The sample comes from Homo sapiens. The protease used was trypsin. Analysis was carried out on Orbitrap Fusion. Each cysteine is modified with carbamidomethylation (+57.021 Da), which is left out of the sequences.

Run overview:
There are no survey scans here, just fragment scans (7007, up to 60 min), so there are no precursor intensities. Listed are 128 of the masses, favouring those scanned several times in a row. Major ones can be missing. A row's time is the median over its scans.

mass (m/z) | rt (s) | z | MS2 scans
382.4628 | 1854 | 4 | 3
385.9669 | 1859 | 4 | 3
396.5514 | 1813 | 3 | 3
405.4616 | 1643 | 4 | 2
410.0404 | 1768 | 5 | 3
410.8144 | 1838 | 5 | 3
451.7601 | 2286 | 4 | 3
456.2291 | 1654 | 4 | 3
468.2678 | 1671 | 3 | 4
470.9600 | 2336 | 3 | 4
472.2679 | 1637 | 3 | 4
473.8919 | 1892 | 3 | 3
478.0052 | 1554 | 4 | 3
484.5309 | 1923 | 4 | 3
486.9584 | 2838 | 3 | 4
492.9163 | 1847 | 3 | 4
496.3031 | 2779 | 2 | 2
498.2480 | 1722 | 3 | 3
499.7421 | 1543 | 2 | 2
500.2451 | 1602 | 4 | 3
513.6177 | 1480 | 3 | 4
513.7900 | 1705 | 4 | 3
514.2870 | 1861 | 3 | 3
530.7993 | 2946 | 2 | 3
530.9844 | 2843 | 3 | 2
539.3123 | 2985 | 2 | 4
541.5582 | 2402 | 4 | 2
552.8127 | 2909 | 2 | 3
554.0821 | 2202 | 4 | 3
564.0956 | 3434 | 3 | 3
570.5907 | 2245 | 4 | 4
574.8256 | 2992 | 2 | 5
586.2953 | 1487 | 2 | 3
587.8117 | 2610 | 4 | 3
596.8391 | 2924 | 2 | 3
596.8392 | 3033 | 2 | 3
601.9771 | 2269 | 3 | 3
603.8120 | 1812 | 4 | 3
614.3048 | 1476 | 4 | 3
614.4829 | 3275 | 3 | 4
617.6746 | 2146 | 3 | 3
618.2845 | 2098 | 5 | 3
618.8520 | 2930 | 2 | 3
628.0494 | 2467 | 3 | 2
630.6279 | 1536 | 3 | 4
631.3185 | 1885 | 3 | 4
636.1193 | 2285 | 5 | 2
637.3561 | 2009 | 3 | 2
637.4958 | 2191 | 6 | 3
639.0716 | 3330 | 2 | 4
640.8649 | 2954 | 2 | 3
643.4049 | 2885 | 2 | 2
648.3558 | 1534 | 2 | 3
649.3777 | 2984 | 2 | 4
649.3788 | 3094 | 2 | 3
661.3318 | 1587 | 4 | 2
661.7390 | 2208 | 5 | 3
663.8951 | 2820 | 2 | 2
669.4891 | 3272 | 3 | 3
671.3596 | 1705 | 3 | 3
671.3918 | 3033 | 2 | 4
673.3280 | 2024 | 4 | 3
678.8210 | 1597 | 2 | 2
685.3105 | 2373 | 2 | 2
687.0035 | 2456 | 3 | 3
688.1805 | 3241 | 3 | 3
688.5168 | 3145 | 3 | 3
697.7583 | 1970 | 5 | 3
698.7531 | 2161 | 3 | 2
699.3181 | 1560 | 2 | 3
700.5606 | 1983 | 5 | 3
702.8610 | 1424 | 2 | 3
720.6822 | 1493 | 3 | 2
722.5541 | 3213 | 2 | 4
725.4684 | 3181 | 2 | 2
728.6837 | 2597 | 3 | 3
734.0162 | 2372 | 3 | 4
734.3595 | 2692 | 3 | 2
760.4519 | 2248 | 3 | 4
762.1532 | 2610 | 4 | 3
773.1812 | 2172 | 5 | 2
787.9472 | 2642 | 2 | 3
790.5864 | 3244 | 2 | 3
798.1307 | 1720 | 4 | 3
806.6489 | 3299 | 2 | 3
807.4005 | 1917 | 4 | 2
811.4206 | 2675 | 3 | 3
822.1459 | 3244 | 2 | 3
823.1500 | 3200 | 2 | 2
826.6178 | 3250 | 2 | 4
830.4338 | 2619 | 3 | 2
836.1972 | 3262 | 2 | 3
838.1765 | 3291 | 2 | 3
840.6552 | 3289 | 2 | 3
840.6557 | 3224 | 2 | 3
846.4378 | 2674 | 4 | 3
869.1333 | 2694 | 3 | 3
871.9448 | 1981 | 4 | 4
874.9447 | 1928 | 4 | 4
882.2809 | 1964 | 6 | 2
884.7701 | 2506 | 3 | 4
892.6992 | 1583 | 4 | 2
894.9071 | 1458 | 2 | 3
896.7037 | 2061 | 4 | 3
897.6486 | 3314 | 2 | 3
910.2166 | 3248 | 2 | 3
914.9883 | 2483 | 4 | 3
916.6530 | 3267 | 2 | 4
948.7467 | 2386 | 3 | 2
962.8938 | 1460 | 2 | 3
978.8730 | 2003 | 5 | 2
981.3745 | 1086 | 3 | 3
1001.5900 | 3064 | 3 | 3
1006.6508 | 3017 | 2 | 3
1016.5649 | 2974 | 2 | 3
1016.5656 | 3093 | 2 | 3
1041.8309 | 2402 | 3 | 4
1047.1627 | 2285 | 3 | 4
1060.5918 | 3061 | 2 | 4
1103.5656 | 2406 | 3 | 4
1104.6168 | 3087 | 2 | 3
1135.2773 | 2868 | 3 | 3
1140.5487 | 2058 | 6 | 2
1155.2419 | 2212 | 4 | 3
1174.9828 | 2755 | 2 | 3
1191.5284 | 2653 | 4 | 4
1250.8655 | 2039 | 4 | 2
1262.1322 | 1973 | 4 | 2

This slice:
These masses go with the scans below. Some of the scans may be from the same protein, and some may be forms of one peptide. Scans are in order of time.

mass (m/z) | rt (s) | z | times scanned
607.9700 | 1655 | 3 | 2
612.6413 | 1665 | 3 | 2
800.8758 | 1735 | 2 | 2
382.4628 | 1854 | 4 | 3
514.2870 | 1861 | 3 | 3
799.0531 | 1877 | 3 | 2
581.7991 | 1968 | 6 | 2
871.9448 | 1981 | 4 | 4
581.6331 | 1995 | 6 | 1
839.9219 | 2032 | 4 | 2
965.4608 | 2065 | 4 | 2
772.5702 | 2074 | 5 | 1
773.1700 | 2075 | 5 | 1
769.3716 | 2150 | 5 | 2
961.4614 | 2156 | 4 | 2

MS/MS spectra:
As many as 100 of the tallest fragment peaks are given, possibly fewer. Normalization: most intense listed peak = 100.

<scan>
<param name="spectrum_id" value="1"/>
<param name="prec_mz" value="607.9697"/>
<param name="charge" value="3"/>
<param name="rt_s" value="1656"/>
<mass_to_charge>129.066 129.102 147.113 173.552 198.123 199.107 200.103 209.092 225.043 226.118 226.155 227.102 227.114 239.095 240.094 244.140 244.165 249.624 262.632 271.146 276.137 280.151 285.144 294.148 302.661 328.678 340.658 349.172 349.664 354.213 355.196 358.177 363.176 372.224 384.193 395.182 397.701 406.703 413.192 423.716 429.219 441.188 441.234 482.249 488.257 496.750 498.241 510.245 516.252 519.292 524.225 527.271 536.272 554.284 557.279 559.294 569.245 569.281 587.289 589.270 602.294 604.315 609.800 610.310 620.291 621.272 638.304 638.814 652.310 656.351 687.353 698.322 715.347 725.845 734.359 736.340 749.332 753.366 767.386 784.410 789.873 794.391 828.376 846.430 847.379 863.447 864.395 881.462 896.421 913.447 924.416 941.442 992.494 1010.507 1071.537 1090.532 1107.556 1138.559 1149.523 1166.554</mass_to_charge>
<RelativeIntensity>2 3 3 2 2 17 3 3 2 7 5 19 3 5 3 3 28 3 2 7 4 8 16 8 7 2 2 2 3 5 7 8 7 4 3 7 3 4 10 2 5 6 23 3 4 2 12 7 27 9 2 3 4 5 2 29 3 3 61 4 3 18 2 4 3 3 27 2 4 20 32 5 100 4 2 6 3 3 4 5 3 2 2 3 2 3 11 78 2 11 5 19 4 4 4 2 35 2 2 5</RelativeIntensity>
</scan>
Best hit: SRGAGSAQPEPQHFQPK (firm, 99%)
Assigned peaks:
129.066,internal-GA
129.102,y1-H2O
147.113,y1
198.123,internal-QP-CO
199.107,internal-PE-CO
200.103,internal-AQ
209.092,internal-PE-H2O
226.118,internal-QP
226.155,y2-H2O
227.102,internal-PE
227.114,b2-NH3
244.140,b2
244.165,y2
249.624,b6-H2O++
285.144,b7-H2O++
294.148,b7++
328.678,y5++
349.172,b8-H2O++
349.664,b8-NH3++
354.213,y3-H2O
355.196,y3-NH3
358.177,b8++
363.176,internal-PQH
372.224,y3
384.193,y6-NH3++
397.701,b9-H2O++
406.703,b9++
413.192,internal-QHF
429.219,b5
441.234,y7++
488.257,a6
496.750,y8-H2O++
498.241,b6-H2O
510.245,internal-PQHF
516.252,b6
519.292,y4
554.284,y9++
559.294,a7
569.281,b7-H2O
587.289,b7
589.270,internal-PEPQH
602.294,p-NH3+++
609.800,y10-NH3++
638.304,internal-PQHFQ
652.310,b13++
656.351,y5
687.353,a8
698.322,b8-NH3
715.347,b8
725.845,b14++
736.340,internal-PEPQHF
767.386,y6-NH3
784.410,y6
789.873,b15++
794.391,b9-H2O
881.462,y7
913.447,a10
924.416,b10-NH3
941.442,b10
992.494,y8-H2O
1010.507,y8
1090.532,y9-NH3
1107.556,y9
1138.559,a12
1149.523,b12-NH3
1166.554,b12

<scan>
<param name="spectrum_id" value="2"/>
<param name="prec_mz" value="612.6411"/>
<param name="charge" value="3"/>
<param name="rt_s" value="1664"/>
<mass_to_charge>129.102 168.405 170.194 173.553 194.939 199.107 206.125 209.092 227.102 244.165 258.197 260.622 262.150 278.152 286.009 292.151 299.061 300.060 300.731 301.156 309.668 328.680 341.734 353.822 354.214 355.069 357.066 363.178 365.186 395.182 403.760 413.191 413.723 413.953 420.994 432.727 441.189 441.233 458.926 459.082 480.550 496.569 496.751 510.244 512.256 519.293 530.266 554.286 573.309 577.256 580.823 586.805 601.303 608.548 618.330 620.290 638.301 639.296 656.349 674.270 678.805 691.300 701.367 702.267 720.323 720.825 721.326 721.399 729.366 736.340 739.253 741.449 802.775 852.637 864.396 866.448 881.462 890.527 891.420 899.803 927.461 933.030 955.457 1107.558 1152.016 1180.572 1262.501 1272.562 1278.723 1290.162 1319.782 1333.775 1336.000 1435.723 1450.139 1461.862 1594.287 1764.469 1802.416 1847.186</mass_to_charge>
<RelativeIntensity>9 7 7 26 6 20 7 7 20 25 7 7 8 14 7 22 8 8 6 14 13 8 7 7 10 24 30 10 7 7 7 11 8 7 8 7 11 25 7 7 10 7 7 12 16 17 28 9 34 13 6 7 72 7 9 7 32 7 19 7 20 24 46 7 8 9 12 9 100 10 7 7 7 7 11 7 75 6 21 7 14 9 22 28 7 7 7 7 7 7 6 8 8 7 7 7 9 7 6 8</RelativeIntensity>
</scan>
Best hit: SR(+14.02)GAGSAQPEPQHFQPK (speculative, 35%)
Assigned peaks:
129.102,y1-H2O
244.165,y2
292.151,b7-H2O++
301.156,b7++
328.680,y5++
354.214,y3-H2O
363.178,internal-PQH
365.186,b8++
413.191,internal-QHF
432.727,y7-NH3++
441.233,y7++
496.751,y8-H2O++
510.244,internal-PQHF
512.256,b6-H2O
519.293,y4
530.266,b6
554.286,y9++
573.309,a7
601.303,b7
638.301,internal-PQHFQ
656.349,y5
701.367,a8
729.366,b8
736.340,internal-PEPQHF
881.462,y7
927.461,a10
955.457,b10
1107.558,y9
1180.572,b12

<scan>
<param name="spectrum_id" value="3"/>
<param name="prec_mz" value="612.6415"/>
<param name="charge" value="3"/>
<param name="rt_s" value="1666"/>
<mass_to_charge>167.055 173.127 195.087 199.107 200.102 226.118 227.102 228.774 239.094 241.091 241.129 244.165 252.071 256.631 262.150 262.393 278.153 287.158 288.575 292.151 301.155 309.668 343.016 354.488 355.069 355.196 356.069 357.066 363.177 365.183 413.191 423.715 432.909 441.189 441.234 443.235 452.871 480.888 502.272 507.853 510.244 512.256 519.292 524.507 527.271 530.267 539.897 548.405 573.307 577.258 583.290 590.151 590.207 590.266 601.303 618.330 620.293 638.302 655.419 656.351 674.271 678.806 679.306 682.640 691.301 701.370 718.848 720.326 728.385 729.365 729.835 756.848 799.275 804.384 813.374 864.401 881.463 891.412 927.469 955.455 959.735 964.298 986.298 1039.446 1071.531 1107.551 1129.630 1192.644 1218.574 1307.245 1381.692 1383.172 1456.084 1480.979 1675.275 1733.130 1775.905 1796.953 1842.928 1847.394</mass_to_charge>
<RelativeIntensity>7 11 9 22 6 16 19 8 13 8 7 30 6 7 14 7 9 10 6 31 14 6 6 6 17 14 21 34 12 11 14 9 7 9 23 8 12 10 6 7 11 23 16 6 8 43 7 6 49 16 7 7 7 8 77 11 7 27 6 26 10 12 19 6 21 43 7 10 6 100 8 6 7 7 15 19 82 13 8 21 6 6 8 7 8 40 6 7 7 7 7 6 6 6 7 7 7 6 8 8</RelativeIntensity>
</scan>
Compared with scan 1, this peptide measures about 14.02 Da heavier. Recurring here: scan 1's y2, y4, y5, y7, y7++ and y9. Moved by the same mass, divided by the ion's charge: scan 1's b5 to 443.235, b6 to 530.267, b7 to 601.303, b7++ to 301.155, b8 to 729.365.
Best hit: SR(+14.02)GAGSAQPEPQHFQPK (good, 85%)
Assigned peaks:
199.107,internal-PE-CO
200.102,internal-AQ
226.118,internal-QP
227.102,internal-PE
241.129,b2-NH3
244.165,y2
256.631,b6-H2O++
292.151,b7-H2O++
301.155,b7++
355.196,y3-NH3
363.177,internal-PQH
365.183,b8++
413.191,internal-QHF
441.234,y7++
443.235,b5
502.272,a6
510.244,internal-PQHF
512.256,b6-H2O
519.292,y4
530.267,b6
573.307,a7
583.290,b7-H2O
601.303,b7
638.302,internal-PQHFQ
656.351,y5
701.370,a8
729.365,b8
881.463,y7
955.455,b10
1107.551,y9
1218.574,y10-NH3

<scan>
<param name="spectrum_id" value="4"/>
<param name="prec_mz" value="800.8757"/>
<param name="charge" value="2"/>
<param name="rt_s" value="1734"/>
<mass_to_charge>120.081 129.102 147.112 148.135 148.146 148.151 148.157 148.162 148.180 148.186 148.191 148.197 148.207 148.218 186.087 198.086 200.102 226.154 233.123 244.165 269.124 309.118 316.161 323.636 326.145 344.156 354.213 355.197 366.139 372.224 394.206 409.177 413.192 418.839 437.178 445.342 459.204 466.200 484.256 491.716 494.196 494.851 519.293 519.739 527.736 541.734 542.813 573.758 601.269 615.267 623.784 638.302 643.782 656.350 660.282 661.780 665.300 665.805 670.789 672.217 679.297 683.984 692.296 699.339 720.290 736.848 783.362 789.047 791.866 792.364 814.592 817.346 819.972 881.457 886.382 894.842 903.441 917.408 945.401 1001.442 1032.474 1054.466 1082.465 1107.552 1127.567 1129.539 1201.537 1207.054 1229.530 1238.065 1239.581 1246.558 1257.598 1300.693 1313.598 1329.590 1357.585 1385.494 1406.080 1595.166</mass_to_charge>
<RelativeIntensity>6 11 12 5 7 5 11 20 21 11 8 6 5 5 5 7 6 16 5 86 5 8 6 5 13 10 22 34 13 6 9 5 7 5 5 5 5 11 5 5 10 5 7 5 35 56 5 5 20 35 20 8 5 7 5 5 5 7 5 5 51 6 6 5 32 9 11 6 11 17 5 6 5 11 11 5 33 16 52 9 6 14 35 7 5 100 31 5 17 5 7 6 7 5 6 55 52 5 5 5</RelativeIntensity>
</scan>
Against scan 1, the neutral mass is about 221.15 Da lighter. The peaks in common include scan 1's y1, y2, y3, y4, y5 and y7. Shifted by that mass, divided by the ion's charge: that scan's b10 to 720.290 (b8 here), b12 to 945.401 (b10 here), b13++ to 541.734 (b11++ here), b14++ to 615.267 (b12++ here), b15++ to 679.297 (b13++ here).
Best hit: GAGSAQPEPQHFQPK with a sodium ion in place of a proton (+21.982 Da) (unlocalised) (good, 90%)
Assigned peaks:
120.081,Imm-F
129.102,y1-H2O
147.112,y1
186.087,b3
200.102,internal-AQ
226.154,y2-H2O
244.165,y2
316.161,a5
326.145,b5-H2O
344.156,b5
354.213,y3-H2O
355.197,y3-NH3
372.224,y3
413.192,internal-QHF
519.293,y4
541.734,b11++
615.267,b12++
638.302,internal-PQHFQ
656.350,y5
670.789,b13-NH3++
679.297,b13++
692.296,a8
720.290,b8
736.848,y13++
791.866,p-H2O++
792.364,p-NH3++
817.346,b9
881.457,y7
917.408,a10
945.401,b10
1054.466,a11
1082.465,b11
1129.539,y9
1201.537,a12
1229.530,b12
1239.581,y10-H2O
1257.598,y10
1329.590,a13
1357.585,b13

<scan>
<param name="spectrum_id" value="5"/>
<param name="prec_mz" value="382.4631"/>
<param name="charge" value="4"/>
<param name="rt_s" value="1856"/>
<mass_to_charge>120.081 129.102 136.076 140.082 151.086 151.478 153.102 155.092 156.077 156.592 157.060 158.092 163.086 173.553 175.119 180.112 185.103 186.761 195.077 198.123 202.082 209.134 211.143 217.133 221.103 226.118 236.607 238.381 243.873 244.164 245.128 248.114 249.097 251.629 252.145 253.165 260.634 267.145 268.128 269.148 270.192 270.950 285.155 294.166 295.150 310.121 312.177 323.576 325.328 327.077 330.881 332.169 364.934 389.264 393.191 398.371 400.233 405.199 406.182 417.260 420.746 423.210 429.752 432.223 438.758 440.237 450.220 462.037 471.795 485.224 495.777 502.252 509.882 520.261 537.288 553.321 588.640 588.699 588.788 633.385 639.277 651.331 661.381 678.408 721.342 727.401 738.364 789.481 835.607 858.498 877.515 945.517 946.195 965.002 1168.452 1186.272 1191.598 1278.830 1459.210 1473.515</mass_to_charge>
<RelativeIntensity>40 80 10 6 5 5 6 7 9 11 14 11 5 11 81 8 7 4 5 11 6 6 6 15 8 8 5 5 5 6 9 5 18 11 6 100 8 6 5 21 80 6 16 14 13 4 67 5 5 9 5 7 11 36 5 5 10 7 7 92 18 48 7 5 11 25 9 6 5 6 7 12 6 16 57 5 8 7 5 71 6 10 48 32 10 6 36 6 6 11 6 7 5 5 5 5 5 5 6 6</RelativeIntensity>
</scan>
Best hit: LRFPFKSNPQHR (firm, 99%)
Assigned peaks:
120.081,Imm-F
156.592,y2++
158.092,y1-NH3
175.119,y1
198.123,internal-PQ-CO
202.082,internal-SN
209.134,b3++
217.133,internal-FP-CO
226.118,internal-PQ
245.128,internal-FP
253.165,b2-NH3
260.634,y4-NH3++
269.148,y4++
270.192,b2
294.166,y2-H2O
295.150,y2-NH3
312.177,y2
389.264,a3
400.233,b3-NH3
417.260,b3
423.210,y3-NH3
429.752,b7-H2O++
438.758,b7++
440.237,y3
495.777,b8++
520.261,y4-NH3
537.288,y4
633.385,a5
651.331,y5
661.381,b5
721.342,y6-NH3
738.364,y6
789.481,b6
858.498,b7-H2O

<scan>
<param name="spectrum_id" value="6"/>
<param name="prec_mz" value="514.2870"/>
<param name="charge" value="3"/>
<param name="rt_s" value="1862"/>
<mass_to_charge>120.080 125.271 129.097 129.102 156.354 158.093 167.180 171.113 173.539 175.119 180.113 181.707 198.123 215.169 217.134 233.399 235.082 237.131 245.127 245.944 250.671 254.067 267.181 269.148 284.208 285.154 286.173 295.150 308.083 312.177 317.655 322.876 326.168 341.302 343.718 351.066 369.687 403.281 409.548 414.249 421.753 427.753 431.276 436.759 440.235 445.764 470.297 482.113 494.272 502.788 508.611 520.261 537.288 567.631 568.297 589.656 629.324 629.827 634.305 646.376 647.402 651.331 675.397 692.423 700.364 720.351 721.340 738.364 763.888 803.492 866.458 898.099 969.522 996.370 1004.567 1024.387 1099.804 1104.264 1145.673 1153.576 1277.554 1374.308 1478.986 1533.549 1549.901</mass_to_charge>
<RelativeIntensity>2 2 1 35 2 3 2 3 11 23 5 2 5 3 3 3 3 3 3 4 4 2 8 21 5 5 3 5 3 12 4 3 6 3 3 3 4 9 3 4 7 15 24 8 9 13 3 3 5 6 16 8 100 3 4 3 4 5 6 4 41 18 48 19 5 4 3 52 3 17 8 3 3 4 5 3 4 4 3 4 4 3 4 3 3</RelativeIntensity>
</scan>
Compared with scan 5, this peptide measures about 14.02 Da heavier. The peaks in common include scan 5's y1, y2, y3, y4, y4++, y5 and y6. Shifted by that mass, divided by the ion's charge: that scan's b2 to 284.208, b3 to 431.276, b5 to 675.397, b6 to 803.492, b7++ to 445.764.
Best hit: LR(+14.02)FPFKSNPQHR (good, 90%)
Assigned peaks:
120.080,Imm-F
158.093,y1-NH3
175.119,y1
217.134,internal-FP-CO
245.127,internal-FP
267.181,b2-NH3
269.148,y4++
284.208,b2
295.150,y2-NH3
312.177,y2
317.655,y5-NH3++
326.168,y5++
369.687,y6++
403.281,a3
414.249,b3-NH3
431.276,b3
436.759,b7-H2O++
440.235,y3
445.764,b7++
494.272,b8-NH3++
502.788,b8++
508.611,p-NH3+++
520.261,y4-NH3
537.288,y4
629.324,y10++
629.827,y10++ isotope
634.305,y5-NH3
647.402,a5
651.331,y5
675.397,b5
720.351,y6-H2O
721.340,y6-NH3
738.364,y6
803.492,b6
866.458,y7
1004.567,b8

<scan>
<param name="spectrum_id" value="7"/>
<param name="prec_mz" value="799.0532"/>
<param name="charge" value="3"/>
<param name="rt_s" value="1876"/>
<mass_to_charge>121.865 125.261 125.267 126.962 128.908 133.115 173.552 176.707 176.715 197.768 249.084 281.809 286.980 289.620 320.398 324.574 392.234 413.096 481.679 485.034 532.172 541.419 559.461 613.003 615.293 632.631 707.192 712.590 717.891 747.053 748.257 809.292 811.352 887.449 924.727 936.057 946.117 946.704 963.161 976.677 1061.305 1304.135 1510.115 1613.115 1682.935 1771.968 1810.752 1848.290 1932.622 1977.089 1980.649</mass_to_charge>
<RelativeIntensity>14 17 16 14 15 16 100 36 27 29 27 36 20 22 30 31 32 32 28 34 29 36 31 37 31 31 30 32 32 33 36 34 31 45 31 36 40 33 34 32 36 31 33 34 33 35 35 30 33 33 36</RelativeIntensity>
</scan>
Best hit: unidentified

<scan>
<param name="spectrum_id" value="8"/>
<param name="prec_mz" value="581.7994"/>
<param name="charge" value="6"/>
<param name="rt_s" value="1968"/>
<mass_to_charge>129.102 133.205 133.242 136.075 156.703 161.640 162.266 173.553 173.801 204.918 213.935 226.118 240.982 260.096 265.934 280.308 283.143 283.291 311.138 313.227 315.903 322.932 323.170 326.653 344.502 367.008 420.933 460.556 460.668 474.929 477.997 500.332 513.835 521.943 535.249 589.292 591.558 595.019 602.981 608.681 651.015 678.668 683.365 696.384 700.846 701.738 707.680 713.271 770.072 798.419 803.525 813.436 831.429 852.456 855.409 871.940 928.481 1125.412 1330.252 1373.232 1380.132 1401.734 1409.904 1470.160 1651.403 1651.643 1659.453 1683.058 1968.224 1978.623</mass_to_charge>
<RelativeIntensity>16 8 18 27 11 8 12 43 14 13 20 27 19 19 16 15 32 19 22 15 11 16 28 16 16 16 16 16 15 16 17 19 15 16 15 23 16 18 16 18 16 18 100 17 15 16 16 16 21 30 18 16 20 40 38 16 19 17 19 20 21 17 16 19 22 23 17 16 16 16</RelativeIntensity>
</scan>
Best hit: KHNSYPQPPQPYPAQRPPGPRYPPYTTPPR via the M+1 peak (good, 90%)
Assigned peaks:
136.075,Imm-Y
323.170,internal-PQP
589.292,b10++
651.015,y17+++
683.365,y18+++
770.072,y20+++
798.419,y14++
813.436,y7-H2O
831.429,y7
855.409,b7
871.940,p++++
928.481,y8
1401.734,y12

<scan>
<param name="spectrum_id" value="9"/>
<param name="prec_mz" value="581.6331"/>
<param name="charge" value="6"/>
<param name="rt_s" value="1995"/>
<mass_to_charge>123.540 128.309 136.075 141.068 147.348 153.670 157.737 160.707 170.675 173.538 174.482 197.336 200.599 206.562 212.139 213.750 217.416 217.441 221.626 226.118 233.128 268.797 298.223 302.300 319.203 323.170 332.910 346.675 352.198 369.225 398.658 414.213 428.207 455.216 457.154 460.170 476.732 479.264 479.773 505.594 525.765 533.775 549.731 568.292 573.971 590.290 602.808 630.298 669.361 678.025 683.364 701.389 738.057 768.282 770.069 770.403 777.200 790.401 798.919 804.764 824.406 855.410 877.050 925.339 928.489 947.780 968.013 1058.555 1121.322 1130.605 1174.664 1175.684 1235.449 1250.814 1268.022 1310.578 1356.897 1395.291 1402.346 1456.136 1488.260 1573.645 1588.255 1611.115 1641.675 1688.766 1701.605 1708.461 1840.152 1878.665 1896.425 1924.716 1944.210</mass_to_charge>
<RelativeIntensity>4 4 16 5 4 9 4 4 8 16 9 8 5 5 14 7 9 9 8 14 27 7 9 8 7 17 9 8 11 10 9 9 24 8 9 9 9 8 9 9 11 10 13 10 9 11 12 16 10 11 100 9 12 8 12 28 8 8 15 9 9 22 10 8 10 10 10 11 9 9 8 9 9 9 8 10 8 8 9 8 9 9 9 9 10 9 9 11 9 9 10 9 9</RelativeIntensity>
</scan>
Best hit: KHNSYPQPPQPYPAQRPPGPRYPPYTTPPR (tentative, 60%)
Assigned peaks:
136.075,Imm-Y
323.170,internal-PQP
352.198,y3-NH3
369.225,y3
428.207,b7++
476.732,b8++
630.298,b5
683.364,y18+++
770.069,y20+++
770.403,y20+++ isotope
855.410,b7
928.489,y8

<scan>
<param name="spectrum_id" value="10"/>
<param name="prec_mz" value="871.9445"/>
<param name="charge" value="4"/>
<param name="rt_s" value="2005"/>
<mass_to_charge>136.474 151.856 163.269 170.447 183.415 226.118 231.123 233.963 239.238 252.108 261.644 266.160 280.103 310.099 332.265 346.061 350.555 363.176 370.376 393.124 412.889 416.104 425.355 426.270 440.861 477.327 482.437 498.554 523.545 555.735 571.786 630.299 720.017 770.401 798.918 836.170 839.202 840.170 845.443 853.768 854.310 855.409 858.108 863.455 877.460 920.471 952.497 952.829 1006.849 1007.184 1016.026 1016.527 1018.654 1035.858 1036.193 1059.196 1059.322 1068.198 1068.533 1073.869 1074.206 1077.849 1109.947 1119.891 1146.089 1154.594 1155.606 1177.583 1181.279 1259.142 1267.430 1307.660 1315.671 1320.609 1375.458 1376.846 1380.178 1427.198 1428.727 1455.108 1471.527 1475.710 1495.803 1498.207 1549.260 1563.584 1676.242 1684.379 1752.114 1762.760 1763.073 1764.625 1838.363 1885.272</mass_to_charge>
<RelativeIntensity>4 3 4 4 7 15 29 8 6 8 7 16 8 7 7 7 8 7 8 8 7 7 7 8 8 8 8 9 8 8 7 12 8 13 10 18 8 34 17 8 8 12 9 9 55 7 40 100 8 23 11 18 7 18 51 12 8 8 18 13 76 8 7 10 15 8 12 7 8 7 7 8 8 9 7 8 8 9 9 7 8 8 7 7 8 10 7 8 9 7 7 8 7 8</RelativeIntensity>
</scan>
Best hit: KHNSYPQPPQPYPAQRPPGPRYPPYTTPPR (tentative, 60%)
Assigned peaks:
266.160,b2
363.176,b3-NH3
630.299,b5
855.409,b7
877.460,y23+++
952.497,y25+++
952.829,y25+++ isotope
1006.849,y26+++
1007.184,y26+++ isotope
1016.026,y18-NH3++
1016.527,y18-NH3++ isotope
1035.858,y27+++
1036.193,y27+++ isotope
1073.869,y28+++
1146.089,y20-NH3++
1154.594,y20++
1177.583,b10
1315.671,y23++

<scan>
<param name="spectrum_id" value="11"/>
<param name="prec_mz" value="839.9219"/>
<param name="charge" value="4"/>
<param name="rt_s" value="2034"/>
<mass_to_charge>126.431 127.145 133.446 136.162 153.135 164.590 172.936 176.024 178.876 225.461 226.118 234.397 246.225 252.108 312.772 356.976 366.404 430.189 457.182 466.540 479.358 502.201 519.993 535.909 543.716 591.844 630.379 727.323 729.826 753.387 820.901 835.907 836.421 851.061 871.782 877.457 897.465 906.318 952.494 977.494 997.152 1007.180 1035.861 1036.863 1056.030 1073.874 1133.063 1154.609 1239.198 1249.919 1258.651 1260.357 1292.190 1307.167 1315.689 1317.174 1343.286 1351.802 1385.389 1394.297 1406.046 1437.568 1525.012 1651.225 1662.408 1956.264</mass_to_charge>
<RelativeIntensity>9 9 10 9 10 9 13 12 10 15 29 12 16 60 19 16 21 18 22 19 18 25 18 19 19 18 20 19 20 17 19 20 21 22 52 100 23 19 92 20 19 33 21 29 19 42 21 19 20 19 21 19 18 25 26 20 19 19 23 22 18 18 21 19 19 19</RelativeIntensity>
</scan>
Best hit: unidentified

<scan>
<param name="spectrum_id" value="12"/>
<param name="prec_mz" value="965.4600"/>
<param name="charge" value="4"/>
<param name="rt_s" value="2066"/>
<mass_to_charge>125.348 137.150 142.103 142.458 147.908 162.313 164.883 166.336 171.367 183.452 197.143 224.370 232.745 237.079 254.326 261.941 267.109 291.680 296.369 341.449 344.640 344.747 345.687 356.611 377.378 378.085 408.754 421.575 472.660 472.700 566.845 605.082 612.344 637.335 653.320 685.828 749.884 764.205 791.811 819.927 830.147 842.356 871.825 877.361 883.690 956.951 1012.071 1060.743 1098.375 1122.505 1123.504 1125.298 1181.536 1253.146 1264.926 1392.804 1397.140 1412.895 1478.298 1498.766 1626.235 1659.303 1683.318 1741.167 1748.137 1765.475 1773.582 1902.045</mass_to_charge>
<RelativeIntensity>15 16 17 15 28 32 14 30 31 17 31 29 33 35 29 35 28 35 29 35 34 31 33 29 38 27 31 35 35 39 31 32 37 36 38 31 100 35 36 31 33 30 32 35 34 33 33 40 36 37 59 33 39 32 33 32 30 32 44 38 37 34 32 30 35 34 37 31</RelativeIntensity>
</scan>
Best hit: SNPQHRESWPGM(+15.99)GSGEAPTPLQPPEEVTPHPATPAR (tentative, 60%)
Assigned peaks:
612.344,y6
749.884,y14++
877.361,b16++
1122.505,b9
1498.766,y14

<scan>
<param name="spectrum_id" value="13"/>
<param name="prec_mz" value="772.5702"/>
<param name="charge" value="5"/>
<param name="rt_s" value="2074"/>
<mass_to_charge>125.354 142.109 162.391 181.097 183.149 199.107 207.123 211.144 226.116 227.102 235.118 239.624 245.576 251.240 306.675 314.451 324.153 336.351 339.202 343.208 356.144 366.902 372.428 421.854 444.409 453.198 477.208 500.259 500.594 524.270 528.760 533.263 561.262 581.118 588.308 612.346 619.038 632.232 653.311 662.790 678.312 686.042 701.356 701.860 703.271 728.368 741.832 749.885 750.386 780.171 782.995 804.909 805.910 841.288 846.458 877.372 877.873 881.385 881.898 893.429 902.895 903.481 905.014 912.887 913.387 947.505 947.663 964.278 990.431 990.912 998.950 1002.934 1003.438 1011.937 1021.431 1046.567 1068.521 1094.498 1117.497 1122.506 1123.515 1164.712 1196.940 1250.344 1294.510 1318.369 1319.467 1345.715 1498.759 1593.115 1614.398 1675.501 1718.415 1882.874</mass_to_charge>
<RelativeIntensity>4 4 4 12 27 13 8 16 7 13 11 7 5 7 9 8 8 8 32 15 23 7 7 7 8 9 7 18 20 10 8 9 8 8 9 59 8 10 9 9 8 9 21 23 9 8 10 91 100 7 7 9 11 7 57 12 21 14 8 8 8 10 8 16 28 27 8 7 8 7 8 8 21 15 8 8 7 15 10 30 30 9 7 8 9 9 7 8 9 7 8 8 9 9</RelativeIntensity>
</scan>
Best hit: SNPQHRESWPGM(+15.99)GSGEAPTPLQPPEEVTPHPATPAR (good, 90%)
Assigned peaks:
306.675,y6++
324.153,internal-PPE
339.202,internal-PLQ
343.208,y3
356.144,internal-PEE
453.198,internal-PPEE
500.259,y14+++
500.594,y14+++ isotope
588.308,y11++
612.346,y6
653.311,internal-PPEEVT
701.356,y13++
701.860,y13++ isotope
749.885,y14++
750.386,y14++ isotope
804.909,y15-H2O++
846.458,y8
877.372,b16++
877.873,b16++ isotope
912.887,b17++
913.387,b17++ isotope
947.505,y9
1002.934,b19-H2O++
1011.937,b19++
1046.567,y10
1122.506,b9
1123.515,b9 isotope
1498.759,y14

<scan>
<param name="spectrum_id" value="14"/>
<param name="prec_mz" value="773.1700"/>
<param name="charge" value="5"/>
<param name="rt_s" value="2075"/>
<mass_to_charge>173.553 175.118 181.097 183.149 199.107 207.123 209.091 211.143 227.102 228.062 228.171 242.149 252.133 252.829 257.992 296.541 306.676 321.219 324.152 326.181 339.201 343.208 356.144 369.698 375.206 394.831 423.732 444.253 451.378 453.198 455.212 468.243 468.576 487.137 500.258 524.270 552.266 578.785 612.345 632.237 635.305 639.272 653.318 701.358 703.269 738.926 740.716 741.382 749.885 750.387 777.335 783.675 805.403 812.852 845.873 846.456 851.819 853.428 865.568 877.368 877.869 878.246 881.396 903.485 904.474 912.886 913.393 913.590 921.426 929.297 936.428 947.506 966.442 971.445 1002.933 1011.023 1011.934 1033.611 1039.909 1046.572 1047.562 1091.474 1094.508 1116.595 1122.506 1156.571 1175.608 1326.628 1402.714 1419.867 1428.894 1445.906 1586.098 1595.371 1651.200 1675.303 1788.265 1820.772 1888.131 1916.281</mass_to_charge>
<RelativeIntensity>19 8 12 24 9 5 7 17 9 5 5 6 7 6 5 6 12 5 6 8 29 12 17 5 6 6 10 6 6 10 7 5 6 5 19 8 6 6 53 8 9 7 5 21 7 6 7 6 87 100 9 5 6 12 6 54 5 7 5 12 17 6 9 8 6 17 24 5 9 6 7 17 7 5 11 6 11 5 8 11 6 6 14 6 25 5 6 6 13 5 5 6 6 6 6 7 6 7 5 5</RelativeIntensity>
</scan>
Best hit: SNPQHRESWPGM(+15.99)GSGEAPTPLQPPEEVTPHPATPAR via the M+3 peak (fair, 70%); else SNPQHRESWP(+15.99)GMGSGEAPTPLQPPEEVTPHPATPAR via the M+3 peak (speculative, 15%)
Assigned peaks (first sequence):
175.118,y1
306.676,y6++
324.152,internal-PPE
326.181,y3-NH3
339.201,internal-PLQ
343.208,y3
356.144,internal-PEE
375.206,y7++
423.732,y8++
444.253,y4
453.198,internal-PPEE
455.212,internal-PEEV
500.258,y14+++
552.266,internal-PPEEV
612.345,y6
701.358,y13++
749.885,y14++
750.387,y14++ isotope
805.403,y15-NH3++
812.852,b15++
846.456,y8
877.368,b16++
877.869,b16++ isotope
912.886,b17++
913.393,b17++ isotope
936.428,b8
947.506,y9
971.445,b27+++
1002.933,b19-H2O++
1011.934,b19++
1046.572,y10
1094.508,a9
1122.506,b9
1175.608,y11

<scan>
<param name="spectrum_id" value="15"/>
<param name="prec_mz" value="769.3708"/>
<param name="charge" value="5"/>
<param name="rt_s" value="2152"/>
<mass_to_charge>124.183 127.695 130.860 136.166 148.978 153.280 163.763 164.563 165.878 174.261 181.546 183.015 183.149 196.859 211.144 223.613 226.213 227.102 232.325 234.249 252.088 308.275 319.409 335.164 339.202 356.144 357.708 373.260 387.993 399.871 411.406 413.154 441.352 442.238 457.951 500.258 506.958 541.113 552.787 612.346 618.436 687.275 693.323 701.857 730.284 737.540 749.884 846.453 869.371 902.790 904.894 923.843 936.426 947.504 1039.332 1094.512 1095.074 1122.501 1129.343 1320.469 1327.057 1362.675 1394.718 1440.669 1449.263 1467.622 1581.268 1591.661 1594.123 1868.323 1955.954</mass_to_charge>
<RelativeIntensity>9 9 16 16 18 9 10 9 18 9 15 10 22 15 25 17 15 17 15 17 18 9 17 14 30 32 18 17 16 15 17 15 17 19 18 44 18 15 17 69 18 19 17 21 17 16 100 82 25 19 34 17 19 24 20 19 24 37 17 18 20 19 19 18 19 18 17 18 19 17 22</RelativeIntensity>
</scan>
Compared with scan 13, this peptide measures about 16.00 Da lighter. Recurring here: that scan's b9, y6, y8, y9, y14++ and y14+++. Moved by the same mass, divided by the ion's charge: scan 13's b16++ to 869.371, b17++ to 904.894.
Best hit: SNPQHRESWPGMGSGEAPTPLQPPEEVTPHPATPAR (tentative, 60%)
Assigned peaks:
339.202,internal-PLQ
356.144,internal-PEE
500.258,y14+++
612.346,y6
749.884,y14++
846.453,y8
869.371,b16++
904.894,b17++
936.426,b8
947.504,y9
1094.512,a9
1122.501,b9
1591.661,b15-NH3

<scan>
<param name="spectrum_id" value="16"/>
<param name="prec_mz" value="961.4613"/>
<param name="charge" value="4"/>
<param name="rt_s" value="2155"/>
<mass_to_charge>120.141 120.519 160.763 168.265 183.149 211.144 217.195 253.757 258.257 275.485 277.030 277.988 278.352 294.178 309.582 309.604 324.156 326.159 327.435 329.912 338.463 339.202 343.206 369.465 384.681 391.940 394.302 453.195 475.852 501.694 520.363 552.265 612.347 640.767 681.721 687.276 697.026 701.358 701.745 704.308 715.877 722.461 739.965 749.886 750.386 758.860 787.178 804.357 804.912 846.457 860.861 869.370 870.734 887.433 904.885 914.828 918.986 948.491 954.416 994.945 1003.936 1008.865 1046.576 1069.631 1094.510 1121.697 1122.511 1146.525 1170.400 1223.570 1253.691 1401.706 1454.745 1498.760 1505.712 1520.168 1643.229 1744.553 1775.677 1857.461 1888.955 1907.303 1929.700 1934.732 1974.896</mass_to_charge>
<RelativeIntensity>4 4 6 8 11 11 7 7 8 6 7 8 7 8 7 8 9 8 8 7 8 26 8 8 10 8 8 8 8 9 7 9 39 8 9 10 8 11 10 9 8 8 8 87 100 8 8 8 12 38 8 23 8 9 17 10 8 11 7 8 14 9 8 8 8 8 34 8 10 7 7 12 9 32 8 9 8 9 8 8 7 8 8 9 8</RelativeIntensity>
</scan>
Compared with scan 13, the neutral mass is about 16.00 Da lighter. Shared peaks include scan 13's b9, y3, y6, y8, y10, y13++, y14 and y14++. Shifted by that mass, divided by the ion's charge: scan 13's b16++ to 869.370, b17++ to 904.885, b19++ to 1003.936.
Best hit: SNPQHRESWPGMGSGEAPTPLQPPEEVTPHPATPAR (good, 90%)
Assigned peaks:
324.156,internal-PPE
339.202,internal-PLQ
343.206,y3
453.195,internal-PPEE
552.265,internal-PPEEV
612.347,y6
701.358,y13++
704.308,b12++
749.886,y14++
750.386,y14++ isotope
804.912,y15-H2O++
846.457,y8
860.861,b16-NH3++
869.370,b16++
904.885,b17++
918.986,y17++
994.945,b19-H2O++
1003.936,b19++
1046.576,y10
1094.510,a9
1122.511,b9
1223.570,b35+++
1401.706,y13
1498.760,y14

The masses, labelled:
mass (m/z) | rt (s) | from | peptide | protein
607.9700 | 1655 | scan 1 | SRGAGSAQPEPQHFQPK | KIF1C
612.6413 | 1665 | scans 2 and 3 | SR(+14.02)GAGSAQPEPQHFQPK | KIF1C
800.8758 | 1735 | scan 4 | GAGSAQPEPQHFQPK and a sodium ion in place of a proton (+21.982 Da), position not fixed by the fragments | KIF1C
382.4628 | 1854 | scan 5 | LRFPFKSNPQHR | KIF1C
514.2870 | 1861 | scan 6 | LR(+14.02)FPFKSNPQHR | KIF1C
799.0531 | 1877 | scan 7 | unassigned | -
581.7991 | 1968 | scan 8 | KHNSYPQPPQPYPAQRPPGPRYPPYTTPPR via the M+1 peak | KIF1C
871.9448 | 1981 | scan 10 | KHNSYPQPPQPYPAQRPPGPRYPPYTTPPR (uncertain) | KIF1C, if the peptide is right
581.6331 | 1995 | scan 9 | KHNSYPQPPQPYPAQRPPGPRYPPYTTPPR (uncertain) | KIF1C, if the peptide is right
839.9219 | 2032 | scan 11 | unassigned | -
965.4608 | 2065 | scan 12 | SNPQHRESWPGM(+15.99)GSGEAPTPLQPPEEVTPHPATPAR (uncertain) | KIF1C, if the peptide is right
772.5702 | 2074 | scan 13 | SNPQHRESWPGM(+15.99)GSGEAPTPLQPPEEVTPHPATPAR | KIF1C
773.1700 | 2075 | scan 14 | SNPQHRESWPGM(+15.99)GSGEAPTPLQPPEEVTPHPATPAR via the M+3 peak (site uncertain) | KIF1C
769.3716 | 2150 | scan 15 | SNPQHRESWPGMGSGEAPTPLQPPEEVTPHPATPAR (uncertain) | KIF1C, if the peptide is right
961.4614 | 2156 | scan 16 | SNPQHRESWPGMGSGEAPTPLQPPEEVTPHPATPAR | KIF1C

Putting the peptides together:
- Scans 1, 3, 4, 5, 6, 8, 13, 14 and 16: 5 peptides of Kinesin-like protein KIF1C (KIF1C, O43896). These scans cover residues 977-1018 and 1040-1086 of its 1103 residues. Scans 2, 9, 10, 12 and 15 may belong here too.